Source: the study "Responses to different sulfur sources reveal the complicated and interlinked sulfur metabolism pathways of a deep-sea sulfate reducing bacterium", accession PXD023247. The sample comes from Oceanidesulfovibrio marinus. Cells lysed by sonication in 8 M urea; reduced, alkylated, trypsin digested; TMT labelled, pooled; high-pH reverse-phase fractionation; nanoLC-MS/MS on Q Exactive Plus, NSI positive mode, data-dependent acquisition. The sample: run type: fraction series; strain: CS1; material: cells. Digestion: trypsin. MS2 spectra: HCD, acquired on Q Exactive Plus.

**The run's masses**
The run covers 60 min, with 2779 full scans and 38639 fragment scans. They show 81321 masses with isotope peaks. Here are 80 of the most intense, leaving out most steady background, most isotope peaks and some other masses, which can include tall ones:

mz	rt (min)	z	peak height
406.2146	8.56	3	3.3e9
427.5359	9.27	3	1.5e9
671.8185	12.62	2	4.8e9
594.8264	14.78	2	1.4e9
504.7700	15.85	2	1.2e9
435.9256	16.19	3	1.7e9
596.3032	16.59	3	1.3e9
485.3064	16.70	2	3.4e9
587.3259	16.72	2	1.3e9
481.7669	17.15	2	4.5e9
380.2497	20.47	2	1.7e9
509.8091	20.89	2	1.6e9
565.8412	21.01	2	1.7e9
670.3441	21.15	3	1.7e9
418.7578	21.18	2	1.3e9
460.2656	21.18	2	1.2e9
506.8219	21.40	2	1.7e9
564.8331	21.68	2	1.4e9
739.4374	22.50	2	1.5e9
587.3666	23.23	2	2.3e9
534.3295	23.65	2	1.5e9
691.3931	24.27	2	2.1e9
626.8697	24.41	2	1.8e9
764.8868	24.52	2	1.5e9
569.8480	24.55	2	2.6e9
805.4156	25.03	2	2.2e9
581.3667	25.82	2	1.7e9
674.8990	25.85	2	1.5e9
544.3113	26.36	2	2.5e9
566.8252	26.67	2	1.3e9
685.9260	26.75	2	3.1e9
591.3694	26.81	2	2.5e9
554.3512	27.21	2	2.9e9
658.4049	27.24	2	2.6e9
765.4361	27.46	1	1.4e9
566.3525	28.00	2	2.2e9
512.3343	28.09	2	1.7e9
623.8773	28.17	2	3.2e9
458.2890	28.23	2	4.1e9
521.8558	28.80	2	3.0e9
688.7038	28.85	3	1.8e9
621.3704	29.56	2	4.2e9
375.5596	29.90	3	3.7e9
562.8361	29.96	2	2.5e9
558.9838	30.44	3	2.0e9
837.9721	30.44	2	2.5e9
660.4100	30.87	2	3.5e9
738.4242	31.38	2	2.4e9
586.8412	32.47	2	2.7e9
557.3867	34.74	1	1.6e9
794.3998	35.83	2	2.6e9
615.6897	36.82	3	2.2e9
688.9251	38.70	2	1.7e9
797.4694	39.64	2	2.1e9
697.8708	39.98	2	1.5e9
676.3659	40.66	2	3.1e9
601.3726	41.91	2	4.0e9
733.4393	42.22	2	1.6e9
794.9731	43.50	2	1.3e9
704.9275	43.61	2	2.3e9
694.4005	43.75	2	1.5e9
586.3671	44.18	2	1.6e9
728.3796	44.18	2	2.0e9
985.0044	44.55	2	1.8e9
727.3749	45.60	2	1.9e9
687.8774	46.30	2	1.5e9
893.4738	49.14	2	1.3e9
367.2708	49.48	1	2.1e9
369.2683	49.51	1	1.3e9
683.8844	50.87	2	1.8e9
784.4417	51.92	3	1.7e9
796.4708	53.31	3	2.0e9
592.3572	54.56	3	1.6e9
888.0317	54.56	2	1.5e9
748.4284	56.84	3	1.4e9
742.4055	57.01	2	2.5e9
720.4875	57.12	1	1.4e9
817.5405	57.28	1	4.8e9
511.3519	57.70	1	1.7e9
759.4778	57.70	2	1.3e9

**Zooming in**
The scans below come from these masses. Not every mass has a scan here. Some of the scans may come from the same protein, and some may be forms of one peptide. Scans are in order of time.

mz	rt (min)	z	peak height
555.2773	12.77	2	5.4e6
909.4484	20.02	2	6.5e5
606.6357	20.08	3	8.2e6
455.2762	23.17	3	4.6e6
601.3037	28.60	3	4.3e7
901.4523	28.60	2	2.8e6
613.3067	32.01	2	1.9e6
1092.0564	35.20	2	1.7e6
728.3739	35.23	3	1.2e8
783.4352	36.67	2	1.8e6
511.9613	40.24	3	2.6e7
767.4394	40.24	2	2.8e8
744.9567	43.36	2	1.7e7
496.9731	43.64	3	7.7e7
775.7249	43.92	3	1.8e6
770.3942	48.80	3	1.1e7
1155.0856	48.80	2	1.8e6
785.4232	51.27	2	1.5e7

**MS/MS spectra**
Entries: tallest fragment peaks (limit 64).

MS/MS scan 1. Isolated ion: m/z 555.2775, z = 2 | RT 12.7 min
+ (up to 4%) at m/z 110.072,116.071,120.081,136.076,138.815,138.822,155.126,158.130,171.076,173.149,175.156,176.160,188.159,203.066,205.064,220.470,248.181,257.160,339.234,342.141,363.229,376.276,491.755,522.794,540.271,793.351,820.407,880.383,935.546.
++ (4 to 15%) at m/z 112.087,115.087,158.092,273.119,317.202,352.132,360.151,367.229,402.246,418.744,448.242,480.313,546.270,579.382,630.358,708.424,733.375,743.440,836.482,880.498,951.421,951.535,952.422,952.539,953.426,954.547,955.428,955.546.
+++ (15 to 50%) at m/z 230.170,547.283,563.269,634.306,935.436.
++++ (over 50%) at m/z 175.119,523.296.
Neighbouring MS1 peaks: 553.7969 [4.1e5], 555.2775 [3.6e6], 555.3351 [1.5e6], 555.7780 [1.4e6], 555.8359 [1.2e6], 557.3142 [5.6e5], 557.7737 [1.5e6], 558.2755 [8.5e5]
Top hit: (+229.16)-SMDAVSDR
Estimated confidence: secure, 99%
Source protein: Argininosuccinate lyase (argH, A0ABX6NEH3)
Peak assignments:
175.12: y1+
563.27: b3+
230.17: whole tag
547.28: y5+
935.44: b7+
634.31: b4+
158.09: y1-NH3+
733.38: b5+
546.27: prec-H2O++
360.15: y3-NH3+
112.09: imm R-NH3
273.12: y2-NH3+
317.20: b1+
448.24: b2+
203.07: int(SD)
820.41: b6+
793.35: y7+

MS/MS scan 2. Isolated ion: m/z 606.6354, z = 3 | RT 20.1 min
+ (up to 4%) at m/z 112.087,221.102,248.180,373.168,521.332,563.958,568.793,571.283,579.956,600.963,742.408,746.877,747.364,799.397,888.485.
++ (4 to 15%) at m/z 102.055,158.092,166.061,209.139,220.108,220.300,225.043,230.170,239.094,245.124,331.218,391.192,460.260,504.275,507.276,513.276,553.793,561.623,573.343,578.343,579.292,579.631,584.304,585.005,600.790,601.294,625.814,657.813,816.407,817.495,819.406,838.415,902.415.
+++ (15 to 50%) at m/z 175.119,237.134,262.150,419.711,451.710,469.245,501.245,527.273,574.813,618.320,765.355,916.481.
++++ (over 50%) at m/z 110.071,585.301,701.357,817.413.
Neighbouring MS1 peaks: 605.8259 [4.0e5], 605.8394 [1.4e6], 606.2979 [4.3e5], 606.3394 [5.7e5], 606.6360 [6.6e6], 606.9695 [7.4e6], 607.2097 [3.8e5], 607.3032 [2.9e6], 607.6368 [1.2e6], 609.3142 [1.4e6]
Top hit: (+229.16)-TELEDVHM(+15.99)NIESR
Estimated confidence: secure, 99%
Source protein: Argininosuccinate lyase (argH, A0ABX6NEH3)
Peak assignments:
817.41: b5+
110.07: imm H
585.30: prec-CH4SO+++
701.36: y6-CH4SO+
262.15: y2+
419.71: y7-CH4SO++
916.48: b6+
451.71: y7++
618.32: y5+
527.27: b7++
469.25: y8-CH4SO++
237.13: int(VH)
501.25: y8++
765.36: y6+
175.12: y1+
230.17: whole tag
460.26: b2+
838.42: y7-CH4SO+
573.34: b3+
601.29: y5-NH3+
391.19: y3+
504.28: y4+
657.81: b9++
600.79: b8++
331.22: b1+
209.14: int(VH-CO)
158.09: y1-NH3+
245.12: y2-NH3+
902.42: y7+
102.06: imm E
600.96: prec-NH3+++
799.40: b5-H2O+
888.49: a6+
112.09: imm R-NH3

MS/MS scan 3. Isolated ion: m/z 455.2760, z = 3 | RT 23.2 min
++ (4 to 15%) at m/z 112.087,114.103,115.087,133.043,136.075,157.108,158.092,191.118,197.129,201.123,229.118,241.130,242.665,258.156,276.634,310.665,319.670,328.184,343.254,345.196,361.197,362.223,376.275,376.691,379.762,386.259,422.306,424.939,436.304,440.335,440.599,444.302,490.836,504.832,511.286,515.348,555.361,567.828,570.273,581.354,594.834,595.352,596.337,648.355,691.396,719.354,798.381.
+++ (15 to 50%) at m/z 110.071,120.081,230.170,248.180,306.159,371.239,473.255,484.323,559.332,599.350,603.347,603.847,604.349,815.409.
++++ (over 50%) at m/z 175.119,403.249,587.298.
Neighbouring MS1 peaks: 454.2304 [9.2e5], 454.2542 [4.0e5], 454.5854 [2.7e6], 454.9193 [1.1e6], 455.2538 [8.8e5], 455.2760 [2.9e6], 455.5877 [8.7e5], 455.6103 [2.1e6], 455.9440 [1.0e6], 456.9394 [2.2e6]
Top hit: (+229.16)-ITDC(+57.02)LK(+229.16)R
Estimated confidence: uncertain, 55%
Also possible: none of these - uncertain, 45%
Source protein: Argininosuccinate lyase (argH, A0ABX6NEH3), if the peptide is right
Peak assignments:
403.25: y4++
175.12: y1+
230.17: whole tag
559.33: b3+
595.35: b6++
158.09: y1-NH3+
515.35: y2-NH3+
112.09: imm R-NH3
343.25: b1+
133.04: imm C(cam)
157.11: y1-H2O+
511.29: y6++
719.35: b4+
444.30: b2+

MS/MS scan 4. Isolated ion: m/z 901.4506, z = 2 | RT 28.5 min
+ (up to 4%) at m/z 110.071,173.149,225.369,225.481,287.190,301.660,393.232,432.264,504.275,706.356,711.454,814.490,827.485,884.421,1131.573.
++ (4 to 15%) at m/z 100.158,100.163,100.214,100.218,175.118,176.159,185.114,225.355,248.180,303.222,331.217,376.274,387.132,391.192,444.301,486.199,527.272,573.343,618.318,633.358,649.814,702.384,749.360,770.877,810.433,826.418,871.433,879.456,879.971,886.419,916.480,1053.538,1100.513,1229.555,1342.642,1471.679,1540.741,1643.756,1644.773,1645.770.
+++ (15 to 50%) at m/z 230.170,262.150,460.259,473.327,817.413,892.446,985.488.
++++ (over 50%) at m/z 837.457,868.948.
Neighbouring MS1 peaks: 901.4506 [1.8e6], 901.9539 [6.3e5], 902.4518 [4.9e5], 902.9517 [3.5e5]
Compared with scan 2, this peptide measures about 16.00 Da lighter. The peaks in common include scan 2's b5+, b6+, b7++, y1+, y2+, y3+, y4+ and y5+. Shifted by that mass, divided by the ion's charge: scan 2's b9++ to 649.81, y6+ to 749.36, y7+ to 886.42.
Top hit: (+229.16)-TELEDVHMNIESR
Estimated confidence: secure, 99%
Source protein: Argininosuccinate lyase (argH, A0ABX6NEH3)
Peak assignments:
817.41: b5+
262.15: y2+
230.17: whole tag
892.45: prec-H2O++
985.49: y8+
460.26: b2+
175.12: y1+
916.48: b6+
886.42: y7+
649.81: b9++
331.22: b1+
1342.64: y11+
702.38: b4+
1100.51: y9+
1053.54: b7+
749.36: y6+
1229.56: y10+
573.34: b3+
1540.74: b11+
527.27: b7++
618.32: y5+
303.22: a1+
391.19: y3+
770.88: b11++
1471.68: y12+
706.36: b10++
504.28: y4+
110.07: imm H
432.26: a2+

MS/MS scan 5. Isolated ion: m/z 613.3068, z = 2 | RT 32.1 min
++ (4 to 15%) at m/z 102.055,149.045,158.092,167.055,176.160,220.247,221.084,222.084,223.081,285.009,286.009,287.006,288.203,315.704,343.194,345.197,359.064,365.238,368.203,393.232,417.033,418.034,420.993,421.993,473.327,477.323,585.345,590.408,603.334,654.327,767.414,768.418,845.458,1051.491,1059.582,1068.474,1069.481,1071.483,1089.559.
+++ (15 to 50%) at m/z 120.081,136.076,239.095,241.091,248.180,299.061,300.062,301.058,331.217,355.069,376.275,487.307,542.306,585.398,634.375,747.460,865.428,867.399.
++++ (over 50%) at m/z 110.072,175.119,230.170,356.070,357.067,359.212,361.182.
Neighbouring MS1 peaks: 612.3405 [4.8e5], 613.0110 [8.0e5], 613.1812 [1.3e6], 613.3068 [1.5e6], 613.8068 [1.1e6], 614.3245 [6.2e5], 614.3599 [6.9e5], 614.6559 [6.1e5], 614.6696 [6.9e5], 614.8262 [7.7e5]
Top hit: unassigned

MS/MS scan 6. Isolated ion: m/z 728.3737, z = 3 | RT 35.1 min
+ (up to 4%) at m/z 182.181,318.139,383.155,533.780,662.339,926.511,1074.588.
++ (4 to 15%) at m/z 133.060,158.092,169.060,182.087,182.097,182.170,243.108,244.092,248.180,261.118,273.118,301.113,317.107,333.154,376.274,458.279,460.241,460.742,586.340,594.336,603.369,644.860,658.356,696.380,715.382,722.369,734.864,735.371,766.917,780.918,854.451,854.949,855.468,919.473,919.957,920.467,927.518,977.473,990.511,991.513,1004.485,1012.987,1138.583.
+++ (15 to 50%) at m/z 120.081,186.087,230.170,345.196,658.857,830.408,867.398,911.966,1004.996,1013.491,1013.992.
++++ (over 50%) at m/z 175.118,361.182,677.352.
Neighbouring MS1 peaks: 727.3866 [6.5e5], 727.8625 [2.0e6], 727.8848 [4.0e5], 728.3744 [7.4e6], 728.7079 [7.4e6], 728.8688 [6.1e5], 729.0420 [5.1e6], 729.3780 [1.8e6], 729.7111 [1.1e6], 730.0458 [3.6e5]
Top hit: (+229.16)-DLQEDK(+229.16)EPFFDADR
Estimated confidence: secure, 99%
Source protein: Argininosuccinate lyase (argH, A0ABX6NEH3)
Peak assignments:
175.12: y1+
361.18: y3+
677.35: y9++
658.86: b7++
911.97: b11++
120.08: imm F
830.41: b5+
1005.00: b13++
230.17: whole tag
867.40: y7+
345.20: b1+
920.47: y13++ isotope
780.92: b9++
722.37: prec-H2O+++
594.34: b6++
919.96: y13++
158.09: y1-NH3+
458.28: b2+
735.37: y10++ isotope
715.38: b4+
586.34: b3+
854.95: b10++ isotope
734.86: y10++
854.45: b10++
273.12: y2-NH3+

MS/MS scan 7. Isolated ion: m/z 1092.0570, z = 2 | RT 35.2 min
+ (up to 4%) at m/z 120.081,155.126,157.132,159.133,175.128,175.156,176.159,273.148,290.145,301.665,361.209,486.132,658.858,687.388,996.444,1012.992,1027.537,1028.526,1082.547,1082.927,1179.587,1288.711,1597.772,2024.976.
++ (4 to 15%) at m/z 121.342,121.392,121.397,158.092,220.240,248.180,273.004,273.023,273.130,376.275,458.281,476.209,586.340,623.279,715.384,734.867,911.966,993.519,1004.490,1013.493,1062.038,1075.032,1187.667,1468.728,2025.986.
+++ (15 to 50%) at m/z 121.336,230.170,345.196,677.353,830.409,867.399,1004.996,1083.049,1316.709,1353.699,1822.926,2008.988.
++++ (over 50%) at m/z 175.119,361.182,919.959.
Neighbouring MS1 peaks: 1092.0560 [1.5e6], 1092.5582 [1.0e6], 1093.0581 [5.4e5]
The same neutral mass as scan 6, at another charge and at about the same time. Recurring here: that scan's b11++, b13++, y1+, y3+, y7+, y9++, y10++ and y13++.
Top hit: (+229.16)-DLQEDK(+229.16)EPFFDADR
Estimated confidence: secure, 99%
Source protein: Argininosuccinate lyase (argH, A0ABX6NEH3)
Peak assignments:
175.12: y1+
361.18: y3+
919.96: y13++
830.41: b5+
1083.05: prec-H2O++
867.40: y7+
677.35: y9++
1353.70: y9+
1316.71: b7+
2008.99: b13+
230.17: whole tag
1822.93: b11+
1005.00: b13++
345.20: b1+
715.38: b4+
458.28: b2+
911.97: b11++
476.21: y4+
586.34: b3+
1468.73: y10+
734.87: y10++
1187.67: b6+
623.28: y5+
158.09: y1-NH3+
996.44: y8+
1597.77: y11+
120.08: imm F
1288.71: a7+
658.86: b7++
290.15: y2+
687.39: a4+

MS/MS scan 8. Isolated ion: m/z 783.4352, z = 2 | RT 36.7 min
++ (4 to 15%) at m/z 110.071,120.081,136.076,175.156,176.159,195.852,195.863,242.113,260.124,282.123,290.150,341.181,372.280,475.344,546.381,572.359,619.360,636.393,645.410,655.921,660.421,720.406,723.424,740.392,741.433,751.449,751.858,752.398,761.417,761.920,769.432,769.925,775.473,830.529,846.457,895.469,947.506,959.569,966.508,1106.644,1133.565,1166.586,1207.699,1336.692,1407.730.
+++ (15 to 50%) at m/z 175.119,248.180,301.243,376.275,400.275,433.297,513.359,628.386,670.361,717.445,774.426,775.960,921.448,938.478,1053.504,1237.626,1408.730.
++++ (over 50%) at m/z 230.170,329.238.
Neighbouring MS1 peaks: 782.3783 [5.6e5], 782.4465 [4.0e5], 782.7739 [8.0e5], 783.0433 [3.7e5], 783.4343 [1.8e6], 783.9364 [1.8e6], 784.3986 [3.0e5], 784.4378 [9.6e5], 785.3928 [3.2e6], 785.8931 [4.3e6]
Top hit: (+229.16)-VALDW(+31.99)TGEGK(+229.16)
Estimated confidence: probable, 90%
Source protein: Aldo/keto reductase (DQK91_07495, A0A6P1ZMS0)
Peak assignments:
230.17: whole tag
329.24: b1+
628.39: b4+
376.28: y1+
400.28: b2+
433.30: y2+
1237.63: y9+
301.24: a1+
938.48: y6+
513.36: b3+
921.45: y6-NH3+
1053.50: y7+
774.43: prec-H2O++
619.36: y4+
1133.57: b8+
1166.59: y8+
720.41: y5+
846.46: b5+
372.28: a2+
947.51: b6+

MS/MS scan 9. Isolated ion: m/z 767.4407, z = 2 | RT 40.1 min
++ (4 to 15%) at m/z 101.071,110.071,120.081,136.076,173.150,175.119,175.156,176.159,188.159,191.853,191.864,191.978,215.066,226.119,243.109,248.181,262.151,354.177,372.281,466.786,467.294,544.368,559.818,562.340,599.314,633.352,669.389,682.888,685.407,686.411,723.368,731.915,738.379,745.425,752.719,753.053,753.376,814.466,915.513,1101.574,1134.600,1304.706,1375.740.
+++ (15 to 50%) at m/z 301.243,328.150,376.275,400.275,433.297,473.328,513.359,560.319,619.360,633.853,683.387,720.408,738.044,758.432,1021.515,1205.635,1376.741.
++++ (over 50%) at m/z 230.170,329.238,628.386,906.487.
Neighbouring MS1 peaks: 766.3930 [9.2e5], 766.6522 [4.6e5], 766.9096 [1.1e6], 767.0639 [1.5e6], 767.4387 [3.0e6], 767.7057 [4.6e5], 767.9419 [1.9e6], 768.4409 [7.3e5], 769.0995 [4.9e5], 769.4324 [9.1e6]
Compared with scan 8, this peptide measures about 31.99 Da lighter. The peaks in common include that scan's b1+, b2+, b3+, b4+, y1+, y2+, y4+ and y5+. Moved by the same mass: that scan's b5+ to 814.47, b6+ to 915.51, b8+ to 1101.57, y6+ to 906.49, y7+ to 1021.52.
Top hit: (+229.16)-VALDWTGEGK(+229.16)
Estimated confidence: secure, 99%
Source protein: Aldo/keto reductase (DQK91_07495, A0A6P1ZMS0)
Peak assignments:
230.17: whole tag
628.39: b4+
329.24: b1+
906.49: y6+
433.30: y2+
400.28: b2+
301.24: a1+
619.36: y4+
513.36: b3+
1205.64: y9+
720.41: y5+
376.28: y1+
1021.52: y7+
758.43: prec-H2O++
1134.60: y8+
814.47: b5+
1101.57: b8+
562.34: y3+
915.51: b6+
372.28: a2+

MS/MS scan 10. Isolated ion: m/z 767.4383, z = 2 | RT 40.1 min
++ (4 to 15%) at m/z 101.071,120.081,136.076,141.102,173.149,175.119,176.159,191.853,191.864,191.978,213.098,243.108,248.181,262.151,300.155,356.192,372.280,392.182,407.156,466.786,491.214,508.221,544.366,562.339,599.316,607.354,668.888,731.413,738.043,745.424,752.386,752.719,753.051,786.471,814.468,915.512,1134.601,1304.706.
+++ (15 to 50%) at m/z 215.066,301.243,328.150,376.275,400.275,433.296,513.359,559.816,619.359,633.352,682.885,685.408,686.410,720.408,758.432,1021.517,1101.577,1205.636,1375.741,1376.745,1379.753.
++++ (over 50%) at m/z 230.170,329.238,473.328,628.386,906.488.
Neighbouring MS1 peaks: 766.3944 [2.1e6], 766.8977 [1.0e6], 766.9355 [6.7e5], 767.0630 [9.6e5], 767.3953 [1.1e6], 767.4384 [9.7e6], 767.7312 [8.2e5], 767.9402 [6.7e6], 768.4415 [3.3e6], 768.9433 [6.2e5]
The same precursor as scan 9 and at about the same time. Recurring here: that scan's y2+, y3+, y4+, y5+, y6+, y7+, y8+ and y9+.
Top hit: (+229.16)-VALDWTGEGK(+229.16)
Estimated confidence: secure, 99%
Source protein: Aldo/keto reductase (DQK91_07495, A0A6P1ZMS0)
Peak assignments:
628.39: b4+
230.17: whole tag
329.24: b1+
906.49: y6+
400.28: b2+
433.30: y2+
619.36: y4+
301.24: a1+
1205.64: y9+
513.36: b3+
720.41: y5+
376.28: y1+
1021.52: y7+
758.43: prec-H2O++
1101.58: b8+
1134.60: y8+
814.47: b5+
915.51: b6+
300.16: int(ALD)
562.34: y3+
372.28: a2+
786.47: a5+

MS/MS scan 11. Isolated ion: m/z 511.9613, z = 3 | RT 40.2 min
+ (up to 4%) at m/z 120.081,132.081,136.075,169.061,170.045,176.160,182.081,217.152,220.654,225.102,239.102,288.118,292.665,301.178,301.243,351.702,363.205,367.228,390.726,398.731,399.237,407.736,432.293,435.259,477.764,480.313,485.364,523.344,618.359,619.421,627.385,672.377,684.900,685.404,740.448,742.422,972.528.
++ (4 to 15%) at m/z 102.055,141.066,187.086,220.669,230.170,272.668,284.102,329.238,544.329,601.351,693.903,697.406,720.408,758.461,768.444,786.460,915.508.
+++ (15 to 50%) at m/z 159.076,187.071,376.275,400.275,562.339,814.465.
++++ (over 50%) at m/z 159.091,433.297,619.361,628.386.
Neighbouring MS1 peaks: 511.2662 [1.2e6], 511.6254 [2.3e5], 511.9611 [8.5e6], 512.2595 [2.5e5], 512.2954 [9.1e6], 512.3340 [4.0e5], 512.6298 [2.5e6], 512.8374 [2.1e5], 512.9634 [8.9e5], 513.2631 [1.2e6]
Same neutral mass as scan 10, at another charge and at about the same time. Recurring here: scan 10's b4+, b5+, b6+, y1+, y2+, y3+, y4+ and y5+.
Top hit: (+229.16)-VALDWTGEGK(+229.16)
Estimated confidence: secure, 99%
Source protein: Aldo/keto reductase (DQK91_07495, A0A6P1ZMS0)
Peak assignments:
433.30: y2+
628.39: b4+
619.36: y4+
159.09: imm W
562.34: y3+
814.47: b5+
376.28: y1+
159.08: int(TG)
400.28: b2+
187.07: int(GE)
230.17: whole tag
329.24: b1+
720.41: y5+
102.06: imm E
272.67: y3-H2O++
141.07: int(TG-H2O)
544.33: y3-H2O+
601.35: y4-H2O+
915.51: b6+
217.15: y2++
301.18: y4-H2O++
301.24: a1+
288.12: int(TGE)
169.06: int(GE-H2O)
485.36: a3+
351.70: y5-H2O++
972.53: b7+

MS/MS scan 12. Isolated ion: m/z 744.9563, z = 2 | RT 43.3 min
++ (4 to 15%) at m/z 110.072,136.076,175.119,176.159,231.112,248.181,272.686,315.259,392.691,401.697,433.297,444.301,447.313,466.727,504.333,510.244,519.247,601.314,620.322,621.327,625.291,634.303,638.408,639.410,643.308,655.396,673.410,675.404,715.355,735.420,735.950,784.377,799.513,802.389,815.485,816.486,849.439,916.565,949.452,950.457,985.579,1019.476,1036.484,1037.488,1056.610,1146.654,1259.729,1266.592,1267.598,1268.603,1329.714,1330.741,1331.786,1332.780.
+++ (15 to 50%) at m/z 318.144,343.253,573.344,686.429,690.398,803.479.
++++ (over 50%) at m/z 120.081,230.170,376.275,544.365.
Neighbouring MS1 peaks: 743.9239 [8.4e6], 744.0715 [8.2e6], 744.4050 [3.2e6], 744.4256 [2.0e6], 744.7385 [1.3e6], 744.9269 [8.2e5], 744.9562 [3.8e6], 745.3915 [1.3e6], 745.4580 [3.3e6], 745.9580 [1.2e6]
Top hit: (+229.16)-LTEIIGEAGK(+229.16)
Estimated confidence: secure, 99%
Source protein: Argininosuccinate lyase (argH, A0ABX6NEH3)
Peak assignments:
230.17: whole tag
376.28: y1+
690.40: y5+
573.34: b3+
343.25: b1+
686.43: b4+
803.48: y6+
504.33: y3+
799.51: b5+
433.30: y2+
1146.65: y9+
735.95: prec-H2O++
444.30: b2+
916.57: y7+
315.26: a1+
985.58: b7+
1056.61: b8+

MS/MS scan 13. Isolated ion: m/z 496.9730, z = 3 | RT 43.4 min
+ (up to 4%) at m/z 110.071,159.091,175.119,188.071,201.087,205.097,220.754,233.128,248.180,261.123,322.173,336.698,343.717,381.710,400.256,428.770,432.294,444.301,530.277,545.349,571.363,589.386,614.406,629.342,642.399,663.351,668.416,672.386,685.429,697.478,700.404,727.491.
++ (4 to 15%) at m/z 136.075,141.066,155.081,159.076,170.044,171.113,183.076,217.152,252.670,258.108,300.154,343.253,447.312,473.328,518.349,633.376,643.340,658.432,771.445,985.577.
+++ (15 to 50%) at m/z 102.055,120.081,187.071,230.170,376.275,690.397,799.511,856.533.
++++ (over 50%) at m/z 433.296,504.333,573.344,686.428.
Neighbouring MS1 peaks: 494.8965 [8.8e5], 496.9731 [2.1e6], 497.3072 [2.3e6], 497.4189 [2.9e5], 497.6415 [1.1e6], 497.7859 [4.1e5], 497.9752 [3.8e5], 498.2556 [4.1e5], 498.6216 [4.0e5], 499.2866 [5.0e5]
Same neutral mass as scan 12, at another charge and at about the same time. Recurring here: scan 12's b3+, b4+, b5+, b7+, y1+, y2+, y3+ and y5+.
Top hit: (+229.16)-LTEIIGEAGK(+229.16)
Estimated confidence: secure, 99%
Source protein: Argininosuccinate lyase (argH, A0ABX6NEH3)
Peak assignments:
433.30: y2+
686.43: b4+
573.34: b3+
504.33: y3+
690.40: y5+
187.07: int(GE)
376.28: y1+
102.06: imm E
230.17: whole tag
799.51: b5+
856.53: b6+
159.08: int(GE-CO)
633.38: y4+
658.43: a4+
171.11: int(IG)
343.25: b1+
217.15: y2++
183.08: int(EA-H2O)
252.67: y3++
985.58: b7+
258.11: int(GEA)
300.15: int(IGE)
668.42: b4-H2O+
444.30: b2+
545.35: a3+
672.39: y5-H2O+
201.09: int(EA)
336.70: y5-H2O++

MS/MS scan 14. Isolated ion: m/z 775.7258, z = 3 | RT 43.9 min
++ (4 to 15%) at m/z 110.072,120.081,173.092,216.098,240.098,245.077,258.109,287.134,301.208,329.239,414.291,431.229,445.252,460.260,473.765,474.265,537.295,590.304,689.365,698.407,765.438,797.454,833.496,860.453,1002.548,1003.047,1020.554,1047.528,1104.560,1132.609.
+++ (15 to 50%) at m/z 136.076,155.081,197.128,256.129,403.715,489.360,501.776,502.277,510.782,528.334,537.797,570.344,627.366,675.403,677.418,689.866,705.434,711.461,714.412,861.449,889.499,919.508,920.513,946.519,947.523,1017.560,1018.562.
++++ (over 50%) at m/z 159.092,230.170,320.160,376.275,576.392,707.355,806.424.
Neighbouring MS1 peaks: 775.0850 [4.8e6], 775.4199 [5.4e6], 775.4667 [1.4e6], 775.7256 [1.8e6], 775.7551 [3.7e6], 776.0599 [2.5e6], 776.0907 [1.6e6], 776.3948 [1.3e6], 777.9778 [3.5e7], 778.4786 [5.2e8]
Top hit: (+229.16)-AIGGWM(+15.99)WGGSDEQESIK(+229.16)
Estimated confidence: secure, 99%
Source protein: Aldo/keto reductase (DQK91_07495, A0A6P1ZMS0)
Peak assignments:
376.28: y1+
230.17: whole tag
576.39: y3+
159.09: imm W
861.45: b6+
705.43: y4+
489.36: y2+
714.41: b5+
528.33: b4+
414.29: b2+
1047.53: b7+
797.45: b6-CH4SO+
833.50: y5+
301.21: b1+
1104.56: b8+

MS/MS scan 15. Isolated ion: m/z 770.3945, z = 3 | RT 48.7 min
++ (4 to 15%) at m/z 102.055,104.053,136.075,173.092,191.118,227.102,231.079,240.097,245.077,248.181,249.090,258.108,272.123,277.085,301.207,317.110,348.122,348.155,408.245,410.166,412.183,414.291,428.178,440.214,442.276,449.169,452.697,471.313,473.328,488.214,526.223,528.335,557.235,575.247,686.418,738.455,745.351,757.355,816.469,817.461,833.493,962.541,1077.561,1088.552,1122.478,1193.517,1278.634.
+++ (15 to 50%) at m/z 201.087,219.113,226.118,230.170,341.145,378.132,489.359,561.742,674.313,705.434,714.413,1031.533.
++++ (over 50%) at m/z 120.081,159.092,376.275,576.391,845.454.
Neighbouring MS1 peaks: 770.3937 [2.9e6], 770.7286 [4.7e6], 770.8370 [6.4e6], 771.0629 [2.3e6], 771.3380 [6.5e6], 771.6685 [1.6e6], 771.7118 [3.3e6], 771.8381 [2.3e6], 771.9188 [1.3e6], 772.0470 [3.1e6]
Against scan 14, the neutral mass is about 15.99 Da lighter. Recurring here: scan 14's b2+, b4+, b5+, y1+, y2+, y3+, y4+ and y5+. Shifted by that mass: scan 14's b6+ to 845.45, b7+ to 1031.53, b8+ to 1088.55.
Top hit: (+229.16)-AIGGWMWGGSDEQESIK(+229.16)
Estimated confidence: secure, 99%
Source protein: Aldo/keto reductase (DQK91_07495, A0A6P1ZMS0)
Peak assignments:
376.28: y1+
159.09: imm W
845.45: b6+
576.39: y3+
714.41: b5+
705.43: y4+
489.36: y2+
230.17: whole tag
1031.53: b7+
102.06: imm E
833.49: y5+
686.42: a5+
104.05: imm M
528.34: b4+
1088.55: b8+
414.29: b2+
258.11: int(EQ)
816.47: y5-NH3+
240.10: int(EQ-H2O)
245.08: int(DE)
471.31: b3+
301.21: b1+
1278.63: y10+
408.25: y5-H2O++
1077.56: y7+
817.46: a6+
962.54: y6+
317.11: int(GGSD)

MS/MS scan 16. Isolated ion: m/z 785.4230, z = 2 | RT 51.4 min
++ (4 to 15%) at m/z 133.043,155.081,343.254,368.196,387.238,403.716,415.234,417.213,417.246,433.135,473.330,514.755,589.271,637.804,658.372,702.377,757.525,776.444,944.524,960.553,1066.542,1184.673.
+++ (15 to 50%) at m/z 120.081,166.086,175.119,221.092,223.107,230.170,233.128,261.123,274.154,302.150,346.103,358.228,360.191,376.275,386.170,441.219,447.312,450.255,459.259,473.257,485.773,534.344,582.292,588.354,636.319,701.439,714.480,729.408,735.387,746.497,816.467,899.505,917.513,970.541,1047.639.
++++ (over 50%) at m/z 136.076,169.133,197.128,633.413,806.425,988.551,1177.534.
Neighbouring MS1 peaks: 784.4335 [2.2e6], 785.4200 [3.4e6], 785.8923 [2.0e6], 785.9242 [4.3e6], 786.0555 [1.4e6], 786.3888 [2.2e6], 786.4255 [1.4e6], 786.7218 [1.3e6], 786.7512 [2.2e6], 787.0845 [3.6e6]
Top hit: (+229.16)-GVTTLDTAPVYGF
Estimated confidence: secure, 99%
Source protein: Aldo/keto reductase (DQK91_07495, A0A6P1ZMS0)
Peak assignments:
136.08: imm Y
988.55: b8+
816.47: b6+
230.17: whole tag
386.17: y3+
917.51: b7+
120.08: imm F
166.09: y1+
582.29: y5+
223.11: y2+
588.35: b4+
360.19: int(PVY)
970.54: b8-H2O+
701.44: b5+
899.51: b7-H2O+
1184.67: b10+
417.21: int(PVYG)
960.55: a8+

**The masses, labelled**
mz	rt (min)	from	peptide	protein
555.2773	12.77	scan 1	(+229.16)-SMDAVSDR	argH
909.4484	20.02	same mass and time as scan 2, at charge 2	(+229.16)-TELEDVHM(+15.99)NIESR	argH
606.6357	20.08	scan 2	(+229.16)-TELEDVHM(+15.99)NIESR	argH
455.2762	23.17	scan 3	(+229.16)-ITDC(+57.02)LK(+229.16)R (uncertain)	argH, if the peptide is right
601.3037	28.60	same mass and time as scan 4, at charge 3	(+229.16)-TELEDVHMNIESR	argH
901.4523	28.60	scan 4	(+229.16)-TELEDVHMNIESR	argH
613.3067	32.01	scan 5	not assigned	-
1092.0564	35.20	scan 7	(+229.16)-DLQEDK(+229.16)EPFFDADR	argH
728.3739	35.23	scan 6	(+229.16)-DLQEDK(+229.16)EPFFDADR	argH
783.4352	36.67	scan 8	(+229.16)-VALDW(+31.99)TGEGK(+229.16)	Aldo/keto reductase (A0A6P1ZMS0)
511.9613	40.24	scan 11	(+229.16)-VALDWTGEGK(+229.16)	Aldo/keto reductase (A0A6P1ZMS0)
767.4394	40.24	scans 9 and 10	(+229.16)-VALDWTGEGK(+229.16)	Aldo/keto reductase (A0A6P1ZMS0)
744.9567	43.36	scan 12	(+229.16)-LTEIIGEAGK(+229.16)	argH
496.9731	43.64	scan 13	(+229.16)-LTEIIGEAGK(+229.16)	argH
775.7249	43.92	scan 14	(+229.16)-AIGGWM(+15.99)WGGSDEQESIK(+229.16)	Aldo/keto reductase (A0A6P1ZMS0)
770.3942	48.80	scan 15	(+229.16)-AIGGWMWGGSDEQESIK(+229.16)	Aldo/keto reductase (A0A6P1ZMS0)
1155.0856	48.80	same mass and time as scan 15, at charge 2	(+229.16)-AIGGWMWGGSDEQESIK(+229.16)	Aldo/keto reductase (A0A6P1ZMS0)
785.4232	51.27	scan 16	(+229.16)-GVTTLDTAPVYGF	Aldo/keto reductase (A0A6P1ZMS0)

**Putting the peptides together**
- Scans 1, 2, 4, 6, 7, 12 and 13: 4 peptides of Argininosuccinate lyase (argH, A0ABX6NEH3). These scans cover residues 83-105, 229-236 and 324-337 of its 464 residues. Scan 3 may belong here too.
- Scans 8, 9, 10, 11, 14, 15 and 16: 3 peptides of Aldo/keto reductase (DQK91_07495, A0A6P1ZMS0). These scans cover residues 22-38, 47-59 and 85-94 of its 329 residues.